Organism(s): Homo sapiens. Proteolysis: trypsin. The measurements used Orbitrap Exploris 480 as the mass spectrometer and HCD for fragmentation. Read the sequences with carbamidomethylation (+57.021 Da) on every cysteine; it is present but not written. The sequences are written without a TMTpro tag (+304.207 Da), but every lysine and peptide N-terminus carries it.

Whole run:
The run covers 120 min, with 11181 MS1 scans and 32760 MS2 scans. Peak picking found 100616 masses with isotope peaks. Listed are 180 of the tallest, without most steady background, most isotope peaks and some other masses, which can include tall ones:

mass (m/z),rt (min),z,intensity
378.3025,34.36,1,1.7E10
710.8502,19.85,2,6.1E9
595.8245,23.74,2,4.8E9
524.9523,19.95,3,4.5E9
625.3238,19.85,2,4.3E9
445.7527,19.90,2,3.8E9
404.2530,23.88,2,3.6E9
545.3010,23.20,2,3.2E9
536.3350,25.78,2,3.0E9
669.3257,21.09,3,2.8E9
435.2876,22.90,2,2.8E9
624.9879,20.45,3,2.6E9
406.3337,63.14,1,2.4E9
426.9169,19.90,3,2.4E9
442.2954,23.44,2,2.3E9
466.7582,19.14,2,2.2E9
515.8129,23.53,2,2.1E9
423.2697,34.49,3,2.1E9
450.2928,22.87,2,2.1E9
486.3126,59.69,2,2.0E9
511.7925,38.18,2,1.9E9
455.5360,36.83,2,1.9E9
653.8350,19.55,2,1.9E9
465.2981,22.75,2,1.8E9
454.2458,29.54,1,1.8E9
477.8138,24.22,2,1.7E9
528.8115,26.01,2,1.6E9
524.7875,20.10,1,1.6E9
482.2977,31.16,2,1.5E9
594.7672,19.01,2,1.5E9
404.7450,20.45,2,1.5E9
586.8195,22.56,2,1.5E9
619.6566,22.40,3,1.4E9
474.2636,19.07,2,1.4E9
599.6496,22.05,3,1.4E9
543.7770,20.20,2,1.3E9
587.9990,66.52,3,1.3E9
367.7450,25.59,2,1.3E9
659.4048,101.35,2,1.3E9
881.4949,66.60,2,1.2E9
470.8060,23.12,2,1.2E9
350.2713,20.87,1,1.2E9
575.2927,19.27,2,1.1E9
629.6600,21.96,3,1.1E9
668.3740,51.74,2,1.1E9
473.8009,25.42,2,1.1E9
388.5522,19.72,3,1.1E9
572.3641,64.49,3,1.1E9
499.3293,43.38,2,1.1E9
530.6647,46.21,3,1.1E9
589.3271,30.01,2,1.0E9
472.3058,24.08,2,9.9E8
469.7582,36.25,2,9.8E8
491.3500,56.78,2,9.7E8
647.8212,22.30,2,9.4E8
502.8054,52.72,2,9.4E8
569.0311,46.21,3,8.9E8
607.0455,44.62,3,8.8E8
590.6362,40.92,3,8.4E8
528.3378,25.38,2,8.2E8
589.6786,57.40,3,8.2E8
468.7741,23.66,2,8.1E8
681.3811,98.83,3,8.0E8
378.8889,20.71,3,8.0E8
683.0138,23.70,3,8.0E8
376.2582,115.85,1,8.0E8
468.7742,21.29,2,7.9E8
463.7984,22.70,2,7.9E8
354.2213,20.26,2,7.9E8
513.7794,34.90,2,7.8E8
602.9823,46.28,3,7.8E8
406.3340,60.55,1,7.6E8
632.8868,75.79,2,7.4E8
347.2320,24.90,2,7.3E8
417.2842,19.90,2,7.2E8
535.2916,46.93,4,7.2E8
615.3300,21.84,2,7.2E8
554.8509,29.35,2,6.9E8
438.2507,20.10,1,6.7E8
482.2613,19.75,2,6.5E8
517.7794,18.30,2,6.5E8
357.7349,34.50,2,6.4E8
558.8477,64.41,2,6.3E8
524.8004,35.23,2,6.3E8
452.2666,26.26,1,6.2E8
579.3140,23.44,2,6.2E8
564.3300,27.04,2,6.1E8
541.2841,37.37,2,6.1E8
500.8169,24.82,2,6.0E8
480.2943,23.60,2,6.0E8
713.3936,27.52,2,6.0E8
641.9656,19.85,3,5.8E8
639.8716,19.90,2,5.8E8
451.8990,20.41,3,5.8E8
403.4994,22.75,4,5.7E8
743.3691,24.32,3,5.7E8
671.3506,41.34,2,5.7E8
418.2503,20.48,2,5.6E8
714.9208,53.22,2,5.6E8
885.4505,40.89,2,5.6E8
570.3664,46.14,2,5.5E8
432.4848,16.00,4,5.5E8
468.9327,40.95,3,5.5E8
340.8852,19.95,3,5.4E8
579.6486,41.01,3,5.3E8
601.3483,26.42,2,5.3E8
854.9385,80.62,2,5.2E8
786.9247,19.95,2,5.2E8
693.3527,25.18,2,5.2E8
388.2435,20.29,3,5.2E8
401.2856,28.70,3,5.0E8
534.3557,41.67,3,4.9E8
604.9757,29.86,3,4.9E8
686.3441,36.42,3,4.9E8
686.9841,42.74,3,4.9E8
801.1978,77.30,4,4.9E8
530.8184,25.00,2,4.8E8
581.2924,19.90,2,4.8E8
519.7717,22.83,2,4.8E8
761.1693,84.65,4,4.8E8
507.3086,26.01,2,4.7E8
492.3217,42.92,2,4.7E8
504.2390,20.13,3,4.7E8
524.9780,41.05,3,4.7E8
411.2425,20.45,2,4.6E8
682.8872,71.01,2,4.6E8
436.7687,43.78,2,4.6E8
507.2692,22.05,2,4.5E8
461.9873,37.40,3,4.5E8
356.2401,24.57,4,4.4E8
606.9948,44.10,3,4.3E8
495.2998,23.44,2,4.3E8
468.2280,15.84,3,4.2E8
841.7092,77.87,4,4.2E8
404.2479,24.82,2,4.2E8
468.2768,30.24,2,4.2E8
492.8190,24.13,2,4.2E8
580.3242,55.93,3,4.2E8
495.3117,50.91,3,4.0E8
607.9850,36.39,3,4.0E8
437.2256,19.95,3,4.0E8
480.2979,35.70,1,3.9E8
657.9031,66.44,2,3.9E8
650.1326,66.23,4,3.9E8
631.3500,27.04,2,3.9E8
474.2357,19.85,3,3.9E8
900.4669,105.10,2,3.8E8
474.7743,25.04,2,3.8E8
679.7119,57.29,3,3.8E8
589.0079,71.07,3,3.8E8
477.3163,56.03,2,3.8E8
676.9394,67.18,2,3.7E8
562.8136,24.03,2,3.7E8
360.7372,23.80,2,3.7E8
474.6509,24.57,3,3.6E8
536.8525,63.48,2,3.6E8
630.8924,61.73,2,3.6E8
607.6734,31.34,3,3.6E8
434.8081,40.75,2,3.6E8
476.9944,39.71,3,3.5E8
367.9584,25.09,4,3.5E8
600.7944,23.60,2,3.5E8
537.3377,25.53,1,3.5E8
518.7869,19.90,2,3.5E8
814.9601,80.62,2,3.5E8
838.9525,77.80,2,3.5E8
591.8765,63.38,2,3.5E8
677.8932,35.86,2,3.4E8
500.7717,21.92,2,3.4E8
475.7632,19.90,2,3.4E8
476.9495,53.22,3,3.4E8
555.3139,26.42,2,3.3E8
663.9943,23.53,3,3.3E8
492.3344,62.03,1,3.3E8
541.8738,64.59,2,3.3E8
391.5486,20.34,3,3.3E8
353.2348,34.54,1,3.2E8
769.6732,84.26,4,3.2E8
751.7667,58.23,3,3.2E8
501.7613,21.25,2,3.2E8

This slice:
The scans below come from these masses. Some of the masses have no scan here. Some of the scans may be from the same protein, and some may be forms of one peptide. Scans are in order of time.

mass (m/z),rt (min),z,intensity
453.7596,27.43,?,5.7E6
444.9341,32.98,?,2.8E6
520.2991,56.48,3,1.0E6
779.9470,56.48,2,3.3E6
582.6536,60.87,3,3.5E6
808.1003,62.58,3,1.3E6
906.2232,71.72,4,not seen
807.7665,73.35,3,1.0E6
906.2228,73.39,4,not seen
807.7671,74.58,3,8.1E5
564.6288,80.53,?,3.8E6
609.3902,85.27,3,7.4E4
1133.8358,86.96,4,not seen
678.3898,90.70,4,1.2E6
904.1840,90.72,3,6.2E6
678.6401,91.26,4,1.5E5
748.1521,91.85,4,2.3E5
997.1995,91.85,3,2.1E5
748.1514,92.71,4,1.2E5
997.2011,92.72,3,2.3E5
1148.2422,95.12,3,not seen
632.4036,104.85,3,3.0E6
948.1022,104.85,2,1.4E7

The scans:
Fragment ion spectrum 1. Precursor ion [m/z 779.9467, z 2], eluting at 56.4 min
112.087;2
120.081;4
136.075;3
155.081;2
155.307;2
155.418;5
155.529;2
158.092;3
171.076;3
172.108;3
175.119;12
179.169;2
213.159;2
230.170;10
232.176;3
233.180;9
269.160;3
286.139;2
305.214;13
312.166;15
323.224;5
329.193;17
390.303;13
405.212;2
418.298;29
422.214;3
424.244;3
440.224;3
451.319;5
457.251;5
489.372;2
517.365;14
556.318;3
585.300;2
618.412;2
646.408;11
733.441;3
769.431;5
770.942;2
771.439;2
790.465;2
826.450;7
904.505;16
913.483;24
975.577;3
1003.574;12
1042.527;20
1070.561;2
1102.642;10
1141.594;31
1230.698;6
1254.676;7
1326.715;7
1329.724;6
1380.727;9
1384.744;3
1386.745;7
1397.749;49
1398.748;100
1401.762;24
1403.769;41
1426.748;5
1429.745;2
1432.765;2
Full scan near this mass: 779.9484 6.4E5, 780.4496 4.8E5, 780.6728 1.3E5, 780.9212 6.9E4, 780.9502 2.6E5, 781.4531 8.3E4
Possible sequences: {"LVESGGGVVQPGR": 0.99}
Protein: Immunoglobulin heavy variable 3-30-3 (IGHV3-30-3, P0DP02) (or a close relative)
Fragment ions: y12 1141.594, b1 418.298, y10 913.483, y11 1042.527, y3 329.193, b7 904.505, y3-NH3 312.166, b2 517.365, cleaved tag 305.214, a1 390.303, b8 1003.574, y1 175.119, b3 646.408, b9 1102.642, y9 826.450, b10 1230.698, y4 457.251, y8 769.431, a8 975.577, b4 733.441, y4-NH3 440.224, y5 556.318, y1-NH3 158.092, int. PG 155.081, immonium R-NH3 112.087, b5 790.465, a2 489.372, y9-NH3++ 405.212, precursor-NH3++ 771.439, a3 618.412, precursor-H2O++ 770.942

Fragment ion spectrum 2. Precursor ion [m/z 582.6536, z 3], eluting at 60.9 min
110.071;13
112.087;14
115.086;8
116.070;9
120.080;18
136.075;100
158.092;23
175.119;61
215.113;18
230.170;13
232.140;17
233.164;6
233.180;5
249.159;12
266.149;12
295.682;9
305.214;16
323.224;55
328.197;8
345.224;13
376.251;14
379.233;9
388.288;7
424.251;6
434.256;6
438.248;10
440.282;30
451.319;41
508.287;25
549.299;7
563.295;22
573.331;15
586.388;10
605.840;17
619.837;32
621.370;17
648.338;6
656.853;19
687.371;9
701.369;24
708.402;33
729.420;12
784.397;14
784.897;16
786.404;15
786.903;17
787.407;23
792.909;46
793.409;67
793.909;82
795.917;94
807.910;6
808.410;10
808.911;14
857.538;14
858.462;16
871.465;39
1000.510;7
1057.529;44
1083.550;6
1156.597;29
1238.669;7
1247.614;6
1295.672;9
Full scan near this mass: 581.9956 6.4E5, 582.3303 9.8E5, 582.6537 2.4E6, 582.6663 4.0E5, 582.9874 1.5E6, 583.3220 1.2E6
Possible sequences: {"ERVGEYSLYIGR": 0.99}
Protein: Serum amyloid P-component (APCS, P02743)
Fragment ions: immonium Y 136.075, y1 175.119, y9 1057.529, y7 871.465, y6 708.402, b8++ 619.837, y10 1156.597, y4 508.287, b9++ 701.369, y1-NH3 158.092, b7++ 563.295, y11++ 656.853, y2-NH3 215.113, y5 621.370, y2 232.140, cleaved tag 305.214, b5-NH3 858.462, b2-NH3 573.331, immonium R-NH3 112.087, y3 345.224, b4-NH3 729.420, b5++ 438.248, y11-NH3 1295.672, b2++ 295.682, y3-NH3 328.197, y8 1000.510, b8 1238.669, b1 434.256, y11-NH3++ 648.338

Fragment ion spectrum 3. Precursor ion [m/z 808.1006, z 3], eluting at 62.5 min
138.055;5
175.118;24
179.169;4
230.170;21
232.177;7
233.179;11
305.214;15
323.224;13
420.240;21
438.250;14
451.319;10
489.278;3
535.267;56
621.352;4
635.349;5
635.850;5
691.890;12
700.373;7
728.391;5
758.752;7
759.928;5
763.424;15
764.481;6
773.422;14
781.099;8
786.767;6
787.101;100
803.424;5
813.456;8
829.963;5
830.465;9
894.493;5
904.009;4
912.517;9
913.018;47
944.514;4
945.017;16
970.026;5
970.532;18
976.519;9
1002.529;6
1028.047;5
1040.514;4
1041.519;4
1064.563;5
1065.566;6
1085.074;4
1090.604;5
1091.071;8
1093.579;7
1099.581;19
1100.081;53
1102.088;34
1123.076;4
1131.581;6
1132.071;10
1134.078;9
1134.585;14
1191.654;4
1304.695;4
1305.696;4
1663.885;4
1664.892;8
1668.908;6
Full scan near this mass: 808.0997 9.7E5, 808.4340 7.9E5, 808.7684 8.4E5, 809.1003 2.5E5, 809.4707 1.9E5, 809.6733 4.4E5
Possible sequences: {"DN[Deamidated]SKNTLYLQM[Oxidation]NSLR": 0.98}
Protein: Immunoglobulin heavy variable 3-30-3 (IGHV3-30-3, P0DP02) (or a close relative)
Fragment ions: b2 535.267, y1 175.118, b1 420.240, cleaved tag 305.214, b8++ 773.422, b7++ 691.890, y8-CH4SO 976.519, b9++ M+1 830.465, y13-CH4SO++ 912.517, y7-CH4SO 813.456, y6-CH4SO 700.373, precursor-CH4SO+++ 786.767, b6++ M+1 635.850, b9++ 829.963, b6++ 635.349, y8 M+1 1041.519, y13++ 944.514, y11-CH4SO M+1 1305.696, y8 1040.514, y11-CH4SO 1304.695, y4 489.278

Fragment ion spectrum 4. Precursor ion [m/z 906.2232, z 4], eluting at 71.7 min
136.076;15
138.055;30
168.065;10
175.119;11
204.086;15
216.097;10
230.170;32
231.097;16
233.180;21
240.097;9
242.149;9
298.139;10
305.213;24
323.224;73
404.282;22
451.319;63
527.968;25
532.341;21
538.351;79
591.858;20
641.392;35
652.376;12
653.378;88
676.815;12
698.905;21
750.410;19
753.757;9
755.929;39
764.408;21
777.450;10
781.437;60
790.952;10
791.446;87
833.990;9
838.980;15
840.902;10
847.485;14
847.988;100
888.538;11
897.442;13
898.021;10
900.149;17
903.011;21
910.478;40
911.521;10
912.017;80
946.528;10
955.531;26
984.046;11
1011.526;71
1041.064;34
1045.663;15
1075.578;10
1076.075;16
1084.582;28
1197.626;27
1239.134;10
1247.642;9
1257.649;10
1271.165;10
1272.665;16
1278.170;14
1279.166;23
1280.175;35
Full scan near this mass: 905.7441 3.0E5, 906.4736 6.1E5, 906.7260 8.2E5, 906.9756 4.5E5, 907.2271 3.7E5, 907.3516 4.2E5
Possible sequences: {"VQW[Dioxidation]KVDNALQSGNSQESVTEQDSK": 0.90}
Protein: Immunoglobulin kappa constant (IGKC, P01834) (or a close relative)
Fragment ions: b9++ 847.988, y3 653.378, b8++ 791.446, b10++ 912.017, y2 538.351, y6 1011.526, y1 451.319, y4 781.437, y5 910.478, b7++ 755.929, b5++ 641.392, b13++ 1041.064, b14++ 1084.582, y8 1197.626, b11++ 955.531, cleaved tag 305.213, b1 404.282, b6++ 698.905, b10-H2O++ 903.011, b2 532.341, y4-NH3 764.408, b4++ 591.858, b3 750.410, b14-NH3++ 1076.075, int. TE 231.097, b9-H2O++ 838.980, b12++ 984.046, b11-H2O++ 946.528, b14-H2O++ 1075.578, int. QS 216.097, int. LQ 242.149, b17-H2O++ 1247.642

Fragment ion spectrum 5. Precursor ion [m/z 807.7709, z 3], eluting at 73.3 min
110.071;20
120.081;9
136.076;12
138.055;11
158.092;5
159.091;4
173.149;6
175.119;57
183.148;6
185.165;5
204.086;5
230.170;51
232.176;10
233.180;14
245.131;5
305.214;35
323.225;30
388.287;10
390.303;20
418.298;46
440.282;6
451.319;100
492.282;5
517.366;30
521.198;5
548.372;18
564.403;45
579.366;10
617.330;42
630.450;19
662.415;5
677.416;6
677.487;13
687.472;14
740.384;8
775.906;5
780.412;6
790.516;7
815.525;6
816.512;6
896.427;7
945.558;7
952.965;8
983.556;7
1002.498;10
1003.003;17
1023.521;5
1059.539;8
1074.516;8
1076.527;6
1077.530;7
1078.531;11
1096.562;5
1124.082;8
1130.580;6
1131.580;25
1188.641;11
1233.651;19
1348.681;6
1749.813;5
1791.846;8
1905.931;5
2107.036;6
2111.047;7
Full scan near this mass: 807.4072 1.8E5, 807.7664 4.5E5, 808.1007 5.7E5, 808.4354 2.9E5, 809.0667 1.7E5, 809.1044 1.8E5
Possible sequences: {"IVLGQ[Deamidated]EQDSYGGKFDR": 0.95}
Protein: Serum amyloid P-component (APCS, P02743)
Fragment ions: y1 175.119, b1 418.298, y8++ 617.330, cleaved tag 305.214, b2 517.366, a1 390.303, y8 1233.651, b3 630.450, y15++ M+1 1003.003, b4 687.472, immonium Y 136.076, b8 1188.641, y15++ 1002.498, immonium F 120.081, y13 1791.846, b15++ 1124.082, y14++ 952.965, y13++ 896.427, y6 983.556, b6 945.558, y9 1348.681, b5 816.512, y1-NH3 158.092, y6++ 492.282

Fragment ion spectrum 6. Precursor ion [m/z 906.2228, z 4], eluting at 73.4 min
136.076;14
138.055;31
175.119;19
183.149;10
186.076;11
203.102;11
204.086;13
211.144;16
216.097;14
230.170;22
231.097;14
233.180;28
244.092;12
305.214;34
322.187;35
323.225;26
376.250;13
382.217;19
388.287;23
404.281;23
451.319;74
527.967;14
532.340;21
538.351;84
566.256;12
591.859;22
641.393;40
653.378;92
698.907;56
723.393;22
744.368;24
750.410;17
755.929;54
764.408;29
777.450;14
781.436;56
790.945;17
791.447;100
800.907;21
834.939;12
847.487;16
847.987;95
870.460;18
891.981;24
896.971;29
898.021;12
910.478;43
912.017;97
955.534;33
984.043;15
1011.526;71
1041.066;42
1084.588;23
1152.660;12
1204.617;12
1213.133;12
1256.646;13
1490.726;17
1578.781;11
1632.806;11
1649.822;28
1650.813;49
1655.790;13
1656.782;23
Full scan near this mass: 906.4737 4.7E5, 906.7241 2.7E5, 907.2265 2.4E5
Same precursor as scan 4, but 2 min later. Shared peaks include scan 4's b13++, b14++, y1, y2, y3, y4, y5 and y6.
Possible sequences: {"VQW[Dioxidation]KVDNALQSGNSQESVTEQDSK": 0.90}
Protein: Immunoglobulin kappa constant (IGKC, P01834) (or a close relative)
Fragment ions: b8++ 791.447, b10++ 912.017, b9++ 847.987, y3 653.378, y2 538.351, y1 451.319, y6 1011.526, y4 781.436, b6++ 698.907, b7++ 755.929, y5 910.478, b13++ 1041.066, b5++ 641.393, cleaved tag 305.214, b11++ 955.534, y4-NH3 764.408, b1 404.281, b14++ 1084.588, y12 M+1 1656.782, b4++ 591.859, b2 532.340, y4-H2O++ 382.217, b3 750.410, b12++ 984.043, int. QS 216.097, int. TE 231.097, y12 1655.790, b17++ 1256.646, int. QD 244.092, b16++ 1213.133, b16-NH3++ 1204.617, int. TE-CO 203.102

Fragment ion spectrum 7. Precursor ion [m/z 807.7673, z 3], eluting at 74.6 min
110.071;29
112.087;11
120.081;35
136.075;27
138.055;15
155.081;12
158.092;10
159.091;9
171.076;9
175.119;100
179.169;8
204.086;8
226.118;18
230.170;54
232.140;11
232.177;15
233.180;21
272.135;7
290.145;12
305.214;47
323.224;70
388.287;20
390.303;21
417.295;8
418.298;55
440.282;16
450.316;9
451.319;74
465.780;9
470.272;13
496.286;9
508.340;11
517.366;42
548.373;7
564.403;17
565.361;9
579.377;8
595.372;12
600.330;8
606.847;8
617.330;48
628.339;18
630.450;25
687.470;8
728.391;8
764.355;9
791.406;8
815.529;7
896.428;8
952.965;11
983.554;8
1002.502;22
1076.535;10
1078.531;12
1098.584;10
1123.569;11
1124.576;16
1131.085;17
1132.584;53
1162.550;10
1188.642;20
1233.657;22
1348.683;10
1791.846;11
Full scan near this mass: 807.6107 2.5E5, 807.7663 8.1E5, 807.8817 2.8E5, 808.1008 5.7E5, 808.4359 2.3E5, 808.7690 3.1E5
The same precursor as scan 5. A modification may sit on another residue here, which would move the fragments between the two sites. Recurring here: scan 5's y6, y8, y8++, y9, y13, y13++, y14++ and y15++.
Possible sequences: {"IVLGQEQ[Deamidated]DSYGGKFDR": 0.95}
Protein: Serum amyloid P-component (APCS, P02743)
Fragment ions: y1 175.119, b1 418.298, y8++ 617.330, cleaved tag 305.214, b2 517.366, immonium F 120.081, immonium Y 136.075, b3 630.450, y15++ 1002.502, y8 1233.657, a1 390.303, b8 1188.642, y2 290.145, immonium R-NH3 112.087, y13 1791.846, y14++ 952.965, y1-NH3 158.092, y9 1348.683, b4 687.470, y6 983.554, y13++ 896.428, y2-H2O 272.135, b5 815.529

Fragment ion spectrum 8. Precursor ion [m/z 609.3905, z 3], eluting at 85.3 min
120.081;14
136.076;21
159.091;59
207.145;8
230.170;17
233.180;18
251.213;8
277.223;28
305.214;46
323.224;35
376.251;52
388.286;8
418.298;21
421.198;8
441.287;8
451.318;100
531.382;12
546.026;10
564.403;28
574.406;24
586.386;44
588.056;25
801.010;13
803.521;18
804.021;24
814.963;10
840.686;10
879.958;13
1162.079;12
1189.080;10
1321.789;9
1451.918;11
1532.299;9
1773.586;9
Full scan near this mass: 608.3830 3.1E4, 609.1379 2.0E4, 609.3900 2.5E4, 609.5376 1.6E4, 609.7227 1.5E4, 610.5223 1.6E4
Possible sequences: no reliable match

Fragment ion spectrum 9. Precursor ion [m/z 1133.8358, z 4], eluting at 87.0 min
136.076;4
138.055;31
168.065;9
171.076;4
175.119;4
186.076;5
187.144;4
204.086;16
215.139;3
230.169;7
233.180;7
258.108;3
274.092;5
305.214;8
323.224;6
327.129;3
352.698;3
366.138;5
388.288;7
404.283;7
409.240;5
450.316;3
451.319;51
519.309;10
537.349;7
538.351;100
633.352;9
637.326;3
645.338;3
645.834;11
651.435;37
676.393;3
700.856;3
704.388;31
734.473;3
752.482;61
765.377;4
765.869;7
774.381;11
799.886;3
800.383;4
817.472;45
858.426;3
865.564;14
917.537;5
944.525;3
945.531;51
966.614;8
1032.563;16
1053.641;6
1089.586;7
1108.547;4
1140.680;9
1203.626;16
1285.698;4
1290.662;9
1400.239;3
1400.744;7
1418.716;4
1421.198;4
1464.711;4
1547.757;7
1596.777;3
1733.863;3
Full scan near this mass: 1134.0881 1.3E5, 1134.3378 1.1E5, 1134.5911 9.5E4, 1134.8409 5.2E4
Possible sequences: {"VDNALQSGNSQESVTEQDSKDSTYSLSSTLTLSK": 0.99}
Protein: Immunoglobulin kappa constant (IGKC, P01834) (or a close relative)
Fragment ions: y2 538.351, y4 752.482, y1 451.319, b6 945.531, b5 817.472, y3 651.435, b4 704.388, b7 1032.563, b9 1203.626, y5 865.564, b2 519.309, b10 1290.662, b3 633.352, y8 1140.680, y6 966.614, cleaved tag 305.214, b1 404.283, y20++ M+1 1400.744, b8 1089.586, b12 1547.757, y7 1053.641, a6 917.537, b21++ 1421.198, b11 1418.716, int. TL-CO 187.144, immonium Y 136.076, b22++ 1464.711, a4 676.393, y20++ 1400.239, b24++ 1596.777, b14 1733.863, y4-H2O 734.473, int. QE 258.108, int. TL 215.139

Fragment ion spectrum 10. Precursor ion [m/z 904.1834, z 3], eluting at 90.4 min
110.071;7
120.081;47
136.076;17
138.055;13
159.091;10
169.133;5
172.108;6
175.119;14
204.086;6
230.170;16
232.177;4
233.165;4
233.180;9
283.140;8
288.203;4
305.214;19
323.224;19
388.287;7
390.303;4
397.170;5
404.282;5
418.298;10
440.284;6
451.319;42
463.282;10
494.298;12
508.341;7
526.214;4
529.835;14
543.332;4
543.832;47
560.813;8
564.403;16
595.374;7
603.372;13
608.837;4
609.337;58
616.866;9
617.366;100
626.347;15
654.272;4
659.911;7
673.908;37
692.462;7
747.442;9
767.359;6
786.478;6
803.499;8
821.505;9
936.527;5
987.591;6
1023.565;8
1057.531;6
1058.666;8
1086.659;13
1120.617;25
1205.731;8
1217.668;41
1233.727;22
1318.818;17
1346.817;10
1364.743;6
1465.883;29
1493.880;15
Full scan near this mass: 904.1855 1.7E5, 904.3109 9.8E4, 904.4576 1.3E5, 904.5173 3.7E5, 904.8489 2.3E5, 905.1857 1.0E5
Possible sequences: {"RTVAAPSVFIFPPSDEQLK": 0.99}
Protein: Immunoglobulin kappa constant (IGKC, P01834)
Fragment ions: b9++ 617.366, y8++ 609.337, b8++ 543.832, immonium F 120.081, y1 451.319, y8 1217.668, b10++ 673.908, a11 1465.883, y7 1120.617, b9 1233.727, cleaved tag 305.214, a10 1318.818, y2 564.403, b11 1493.880, b8 1086.659, b7++ 494.298, b10 1346.817, b11++ 747.442, y4 821.505, y6 1023.565, a8 1058.666, b5 803.499, a9 1205.731, y7++ 560.813, y3 692.462, y9 1364.743, b5-NH3 786.478, b7 987.591, int. PPSD 397.170, y5 936.527, int. PPSDEQ 654.272, int. PPSDE 526.214

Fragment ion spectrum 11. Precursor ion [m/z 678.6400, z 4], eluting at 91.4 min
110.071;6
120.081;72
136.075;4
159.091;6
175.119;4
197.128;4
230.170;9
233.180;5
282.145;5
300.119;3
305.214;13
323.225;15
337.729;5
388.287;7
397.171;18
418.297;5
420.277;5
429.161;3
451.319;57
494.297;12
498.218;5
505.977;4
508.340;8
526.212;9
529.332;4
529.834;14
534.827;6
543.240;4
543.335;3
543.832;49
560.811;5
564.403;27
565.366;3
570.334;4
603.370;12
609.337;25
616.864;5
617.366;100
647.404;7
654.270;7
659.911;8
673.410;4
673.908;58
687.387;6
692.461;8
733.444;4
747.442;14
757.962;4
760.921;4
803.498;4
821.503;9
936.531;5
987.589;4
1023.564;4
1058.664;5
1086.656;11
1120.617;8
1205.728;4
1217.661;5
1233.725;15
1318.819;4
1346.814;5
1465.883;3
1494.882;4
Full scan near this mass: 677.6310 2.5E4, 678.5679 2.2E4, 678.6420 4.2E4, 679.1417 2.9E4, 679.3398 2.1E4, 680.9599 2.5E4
Possible sequences: {"RTVAAPSVFIFPPSDEQLK as its M+1 isotope": 0.99}
Protein: Immunoglobulin kappa constant (IGKC, P01834)
Fragment ions: b9++ 617.366, immonium F 120.081, b10++ 673.908, y1 451.319, b8++ 543.832, y2 564.403, y8++ 609.337, int. PPSD 397.171, b9 1233.725, b11++ 747.442, cleaved tag 305.214, b7++ 494.297, b8 1086.656, y4 821.503, int. PPSDE 526.212, y3 692.461, y7 1120.617, int. PPSDEQ 654.270, b8-H2O++ 534.827, b10 1346.814, y7++ 560.811, y5 936.531, a8 1058.664, y8 1217.661, int. PPS 282.145, b5 803.498, y6 1023.564, a9 1205.728, a10 1318.819, b7 987.589, int. PSDE 429.161, int. PSD 300.119

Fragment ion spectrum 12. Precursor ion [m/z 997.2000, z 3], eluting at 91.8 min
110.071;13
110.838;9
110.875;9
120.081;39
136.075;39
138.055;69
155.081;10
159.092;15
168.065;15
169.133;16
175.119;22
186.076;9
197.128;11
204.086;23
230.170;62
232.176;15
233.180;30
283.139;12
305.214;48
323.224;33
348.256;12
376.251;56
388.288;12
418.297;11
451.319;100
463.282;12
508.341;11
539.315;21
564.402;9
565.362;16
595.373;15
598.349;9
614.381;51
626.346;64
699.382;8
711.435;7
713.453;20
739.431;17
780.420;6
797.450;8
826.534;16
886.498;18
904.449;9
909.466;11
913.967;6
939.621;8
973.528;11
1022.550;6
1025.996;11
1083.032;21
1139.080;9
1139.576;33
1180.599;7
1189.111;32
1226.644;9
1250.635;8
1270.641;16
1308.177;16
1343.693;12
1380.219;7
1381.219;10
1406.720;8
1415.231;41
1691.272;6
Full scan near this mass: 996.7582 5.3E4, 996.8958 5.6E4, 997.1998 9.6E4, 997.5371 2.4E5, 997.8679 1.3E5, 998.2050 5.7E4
Possible sequences: {"AYSLFSYNTQGRDNELLVYK": 0.99}
Protein: Serum amyloid P-component (APCS, P02743)
Fragment ions: y1 451.319, b3 626.346, b1 376.251, y2 614.381, cleaved tag 305.214, immonium F 120.081, immonium Y 136.075, b2 539.315, y3 713.453, b5 886.498, b4 739.431, y4 826.534, a1 348.256, b15++ 1025.996, b6 973.528, b17++ 1139.080, b13++ 904.449, a3 598.349, b8 1250.635, y5 939.621, a4 711.435

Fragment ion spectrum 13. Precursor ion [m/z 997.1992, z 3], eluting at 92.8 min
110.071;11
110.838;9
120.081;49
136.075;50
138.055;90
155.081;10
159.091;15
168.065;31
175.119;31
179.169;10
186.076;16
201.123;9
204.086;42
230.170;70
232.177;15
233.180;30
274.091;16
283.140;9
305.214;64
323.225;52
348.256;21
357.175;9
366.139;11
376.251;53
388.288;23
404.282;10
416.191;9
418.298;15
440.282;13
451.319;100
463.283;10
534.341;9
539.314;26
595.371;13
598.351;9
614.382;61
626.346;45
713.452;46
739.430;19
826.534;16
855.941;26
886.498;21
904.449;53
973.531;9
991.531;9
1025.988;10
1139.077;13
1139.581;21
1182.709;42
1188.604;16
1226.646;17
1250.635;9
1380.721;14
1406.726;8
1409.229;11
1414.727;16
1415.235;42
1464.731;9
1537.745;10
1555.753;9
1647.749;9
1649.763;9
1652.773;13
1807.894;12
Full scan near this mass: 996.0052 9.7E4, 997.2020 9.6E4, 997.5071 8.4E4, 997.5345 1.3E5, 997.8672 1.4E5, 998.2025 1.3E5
Same precursor as scan 12. Recurring here: scan 12's b8, b13++, b15++, b17++, y1, y2, y3 and y4.
Possible sequences: {"AYSLFSYNTQGRDNELLVYK": 0.99}
Protein: Serum amyloid P-component (APCS, P02743)
Fragment ions: y1 451.319, cleaved tag 305.214, y2 614.382, b13++ 904.449, b1 376.251, immonium Y 136.075, immonium F 120.081, y3 713.452, b3 626.346, y7 1182.709, b2 539.314, a1 348.256, b5 886.498, b17++ M+1 1139.581, b4 739.430, y4 826.534, b18++ 1188.604, b17++ 1139.077, b13 1807.894, b15++ 1025.988, a3 598.351, b6 973.531, int. SL 201.123, b8 1250.635, precursor-NH3+++ 991.531, int. NEL 357.175

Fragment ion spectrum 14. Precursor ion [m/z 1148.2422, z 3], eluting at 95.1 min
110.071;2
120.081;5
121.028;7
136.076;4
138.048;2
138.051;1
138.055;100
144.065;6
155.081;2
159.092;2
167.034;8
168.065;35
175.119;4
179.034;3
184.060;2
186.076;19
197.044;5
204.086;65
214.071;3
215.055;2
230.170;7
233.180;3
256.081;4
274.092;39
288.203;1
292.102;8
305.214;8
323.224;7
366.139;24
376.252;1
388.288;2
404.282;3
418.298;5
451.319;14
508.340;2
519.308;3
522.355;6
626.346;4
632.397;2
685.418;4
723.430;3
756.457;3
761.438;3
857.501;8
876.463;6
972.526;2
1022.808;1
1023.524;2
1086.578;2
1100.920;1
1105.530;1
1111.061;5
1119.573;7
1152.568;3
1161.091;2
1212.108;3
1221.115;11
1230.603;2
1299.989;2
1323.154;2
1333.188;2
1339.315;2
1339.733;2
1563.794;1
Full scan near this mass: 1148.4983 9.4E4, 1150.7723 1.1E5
Possible sequences: no reliable match

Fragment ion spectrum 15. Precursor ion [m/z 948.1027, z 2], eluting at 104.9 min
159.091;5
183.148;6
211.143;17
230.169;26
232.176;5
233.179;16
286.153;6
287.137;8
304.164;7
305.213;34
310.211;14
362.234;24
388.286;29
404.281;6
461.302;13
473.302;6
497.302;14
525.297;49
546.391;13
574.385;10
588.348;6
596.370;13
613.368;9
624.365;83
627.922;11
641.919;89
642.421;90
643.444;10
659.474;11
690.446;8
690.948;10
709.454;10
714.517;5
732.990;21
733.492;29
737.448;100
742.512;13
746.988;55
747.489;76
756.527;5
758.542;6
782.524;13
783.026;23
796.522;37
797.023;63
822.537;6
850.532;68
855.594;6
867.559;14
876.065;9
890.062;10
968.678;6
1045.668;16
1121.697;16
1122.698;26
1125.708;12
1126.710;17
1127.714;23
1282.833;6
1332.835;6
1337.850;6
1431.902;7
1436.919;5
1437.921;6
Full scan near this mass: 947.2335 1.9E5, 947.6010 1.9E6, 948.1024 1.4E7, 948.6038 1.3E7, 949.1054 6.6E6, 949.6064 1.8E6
Possible sequences: {"GYVIIKPLVWV": 0.99}
Protein: Serum amyloid P-component (APCS, P02743)
Fragment ions: b4 737.448, b6++ M+1 642.421, b6++ 641.919, b3 624.365, b8++ M+1 747.489, b5 850.532, b9++ M+1 797.023, b8++ 746.988, b2 525.297, b9++ 796.522, cleaved tag 305.213, b1 362.234, int. PL 211.143, y6 1045.668, int. PLV 310.211, a2 497.302, int. KPLV 742.512, a3 596.370, int. IK 546.391, int. IIK 659.474, int. IKP 643.444, b7++ M+1 690.948, a4 709.454, y5 613.368, b7++ 690.446, y2 304.164, int. PL-CO 183.148, int. VIIK 758.542, b6 1282.833, y2-H2O 286.153, a5 822.537, int. IIKP 756.527, immonium W 159.091

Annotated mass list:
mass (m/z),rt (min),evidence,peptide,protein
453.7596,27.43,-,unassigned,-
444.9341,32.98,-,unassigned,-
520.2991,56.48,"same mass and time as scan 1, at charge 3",LVESGGGVVQPGR,IGHV3-30-3 (or a close relative)
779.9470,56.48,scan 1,LVESGGGVVQPGR,IGHV3-30-3 (or a close relative)
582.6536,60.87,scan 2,ERVGEYSLYIGR,APCS
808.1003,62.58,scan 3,DN[Deamidated]SKNTLYLQM[Oxidation]NSLR,IGHV3-30-3 (or a close relative)
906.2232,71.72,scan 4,VQW[Dioxidation]KVDNALQSGNSQESVTEQDSK,IGKC (or a close relative)
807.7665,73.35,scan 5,IVLGQ[Deamidated]EQDSYGGKFDR,APCS
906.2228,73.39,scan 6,VQW[Dioxidation]KVDNALQSGNSQESVTEQDSK,IGKC (or a close relative)
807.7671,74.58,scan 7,IVLGQEQ[Deamidated]DSYGGKFDR,APCS
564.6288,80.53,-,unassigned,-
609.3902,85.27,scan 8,unassigned,-
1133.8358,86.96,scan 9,VDNALQSGNSQESVTEQDSKDSTYSLSSTLTLSK,IGKC (or a close relative)
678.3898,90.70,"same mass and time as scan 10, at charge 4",RTVAAPSVFIFPPSDEQLK,IGKC
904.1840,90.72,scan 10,RTVAAPSVFIFPPSDEQLK,IGKC
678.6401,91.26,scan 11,RTVAAPSVFIFPPSDEQLK as its M+1 isotope,IGKC
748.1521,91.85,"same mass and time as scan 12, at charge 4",AYSLFSYNTQGRDNELLVYK,APCS
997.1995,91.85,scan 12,AYSLFSYNTQGRDNELLVYK,APCS
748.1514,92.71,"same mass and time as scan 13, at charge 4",AYSLFSYNTQGRDNELLVYK,APCS
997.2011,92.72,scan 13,AYSLFSYNTQGRDNELLVYK,APCS
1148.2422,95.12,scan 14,unassigned,-
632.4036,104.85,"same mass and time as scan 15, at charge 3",GYVIIKPLVWV,APCS
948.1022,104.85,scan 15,GYVIIKPLVWV,APCS

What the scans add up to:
- Scans 1 and 3: 2 peptides of Immunoglobulin heavy variable 3-30-3 (IGHV3-30-3, P0DP02). These scans cover residues 23-35 and 92-106 of its 117 residues. Each could also come from a close relative.
- Scans 2, 5, 7, 12, 13 and 15: 4 peptides of Serum amyloid P-component (APCS, P02743). These scans cover residues 65-96, 150-165 and 213-223 of its 223 residues.
- Scans 4, 6, 9, 10 and 11: 3 peptides of Immunoglobulin kappa constant (IGKC, P01834). These scans cover residues 1-19 and 39-76 of its 107 residues. 2 of the peptides could also come from a close relative.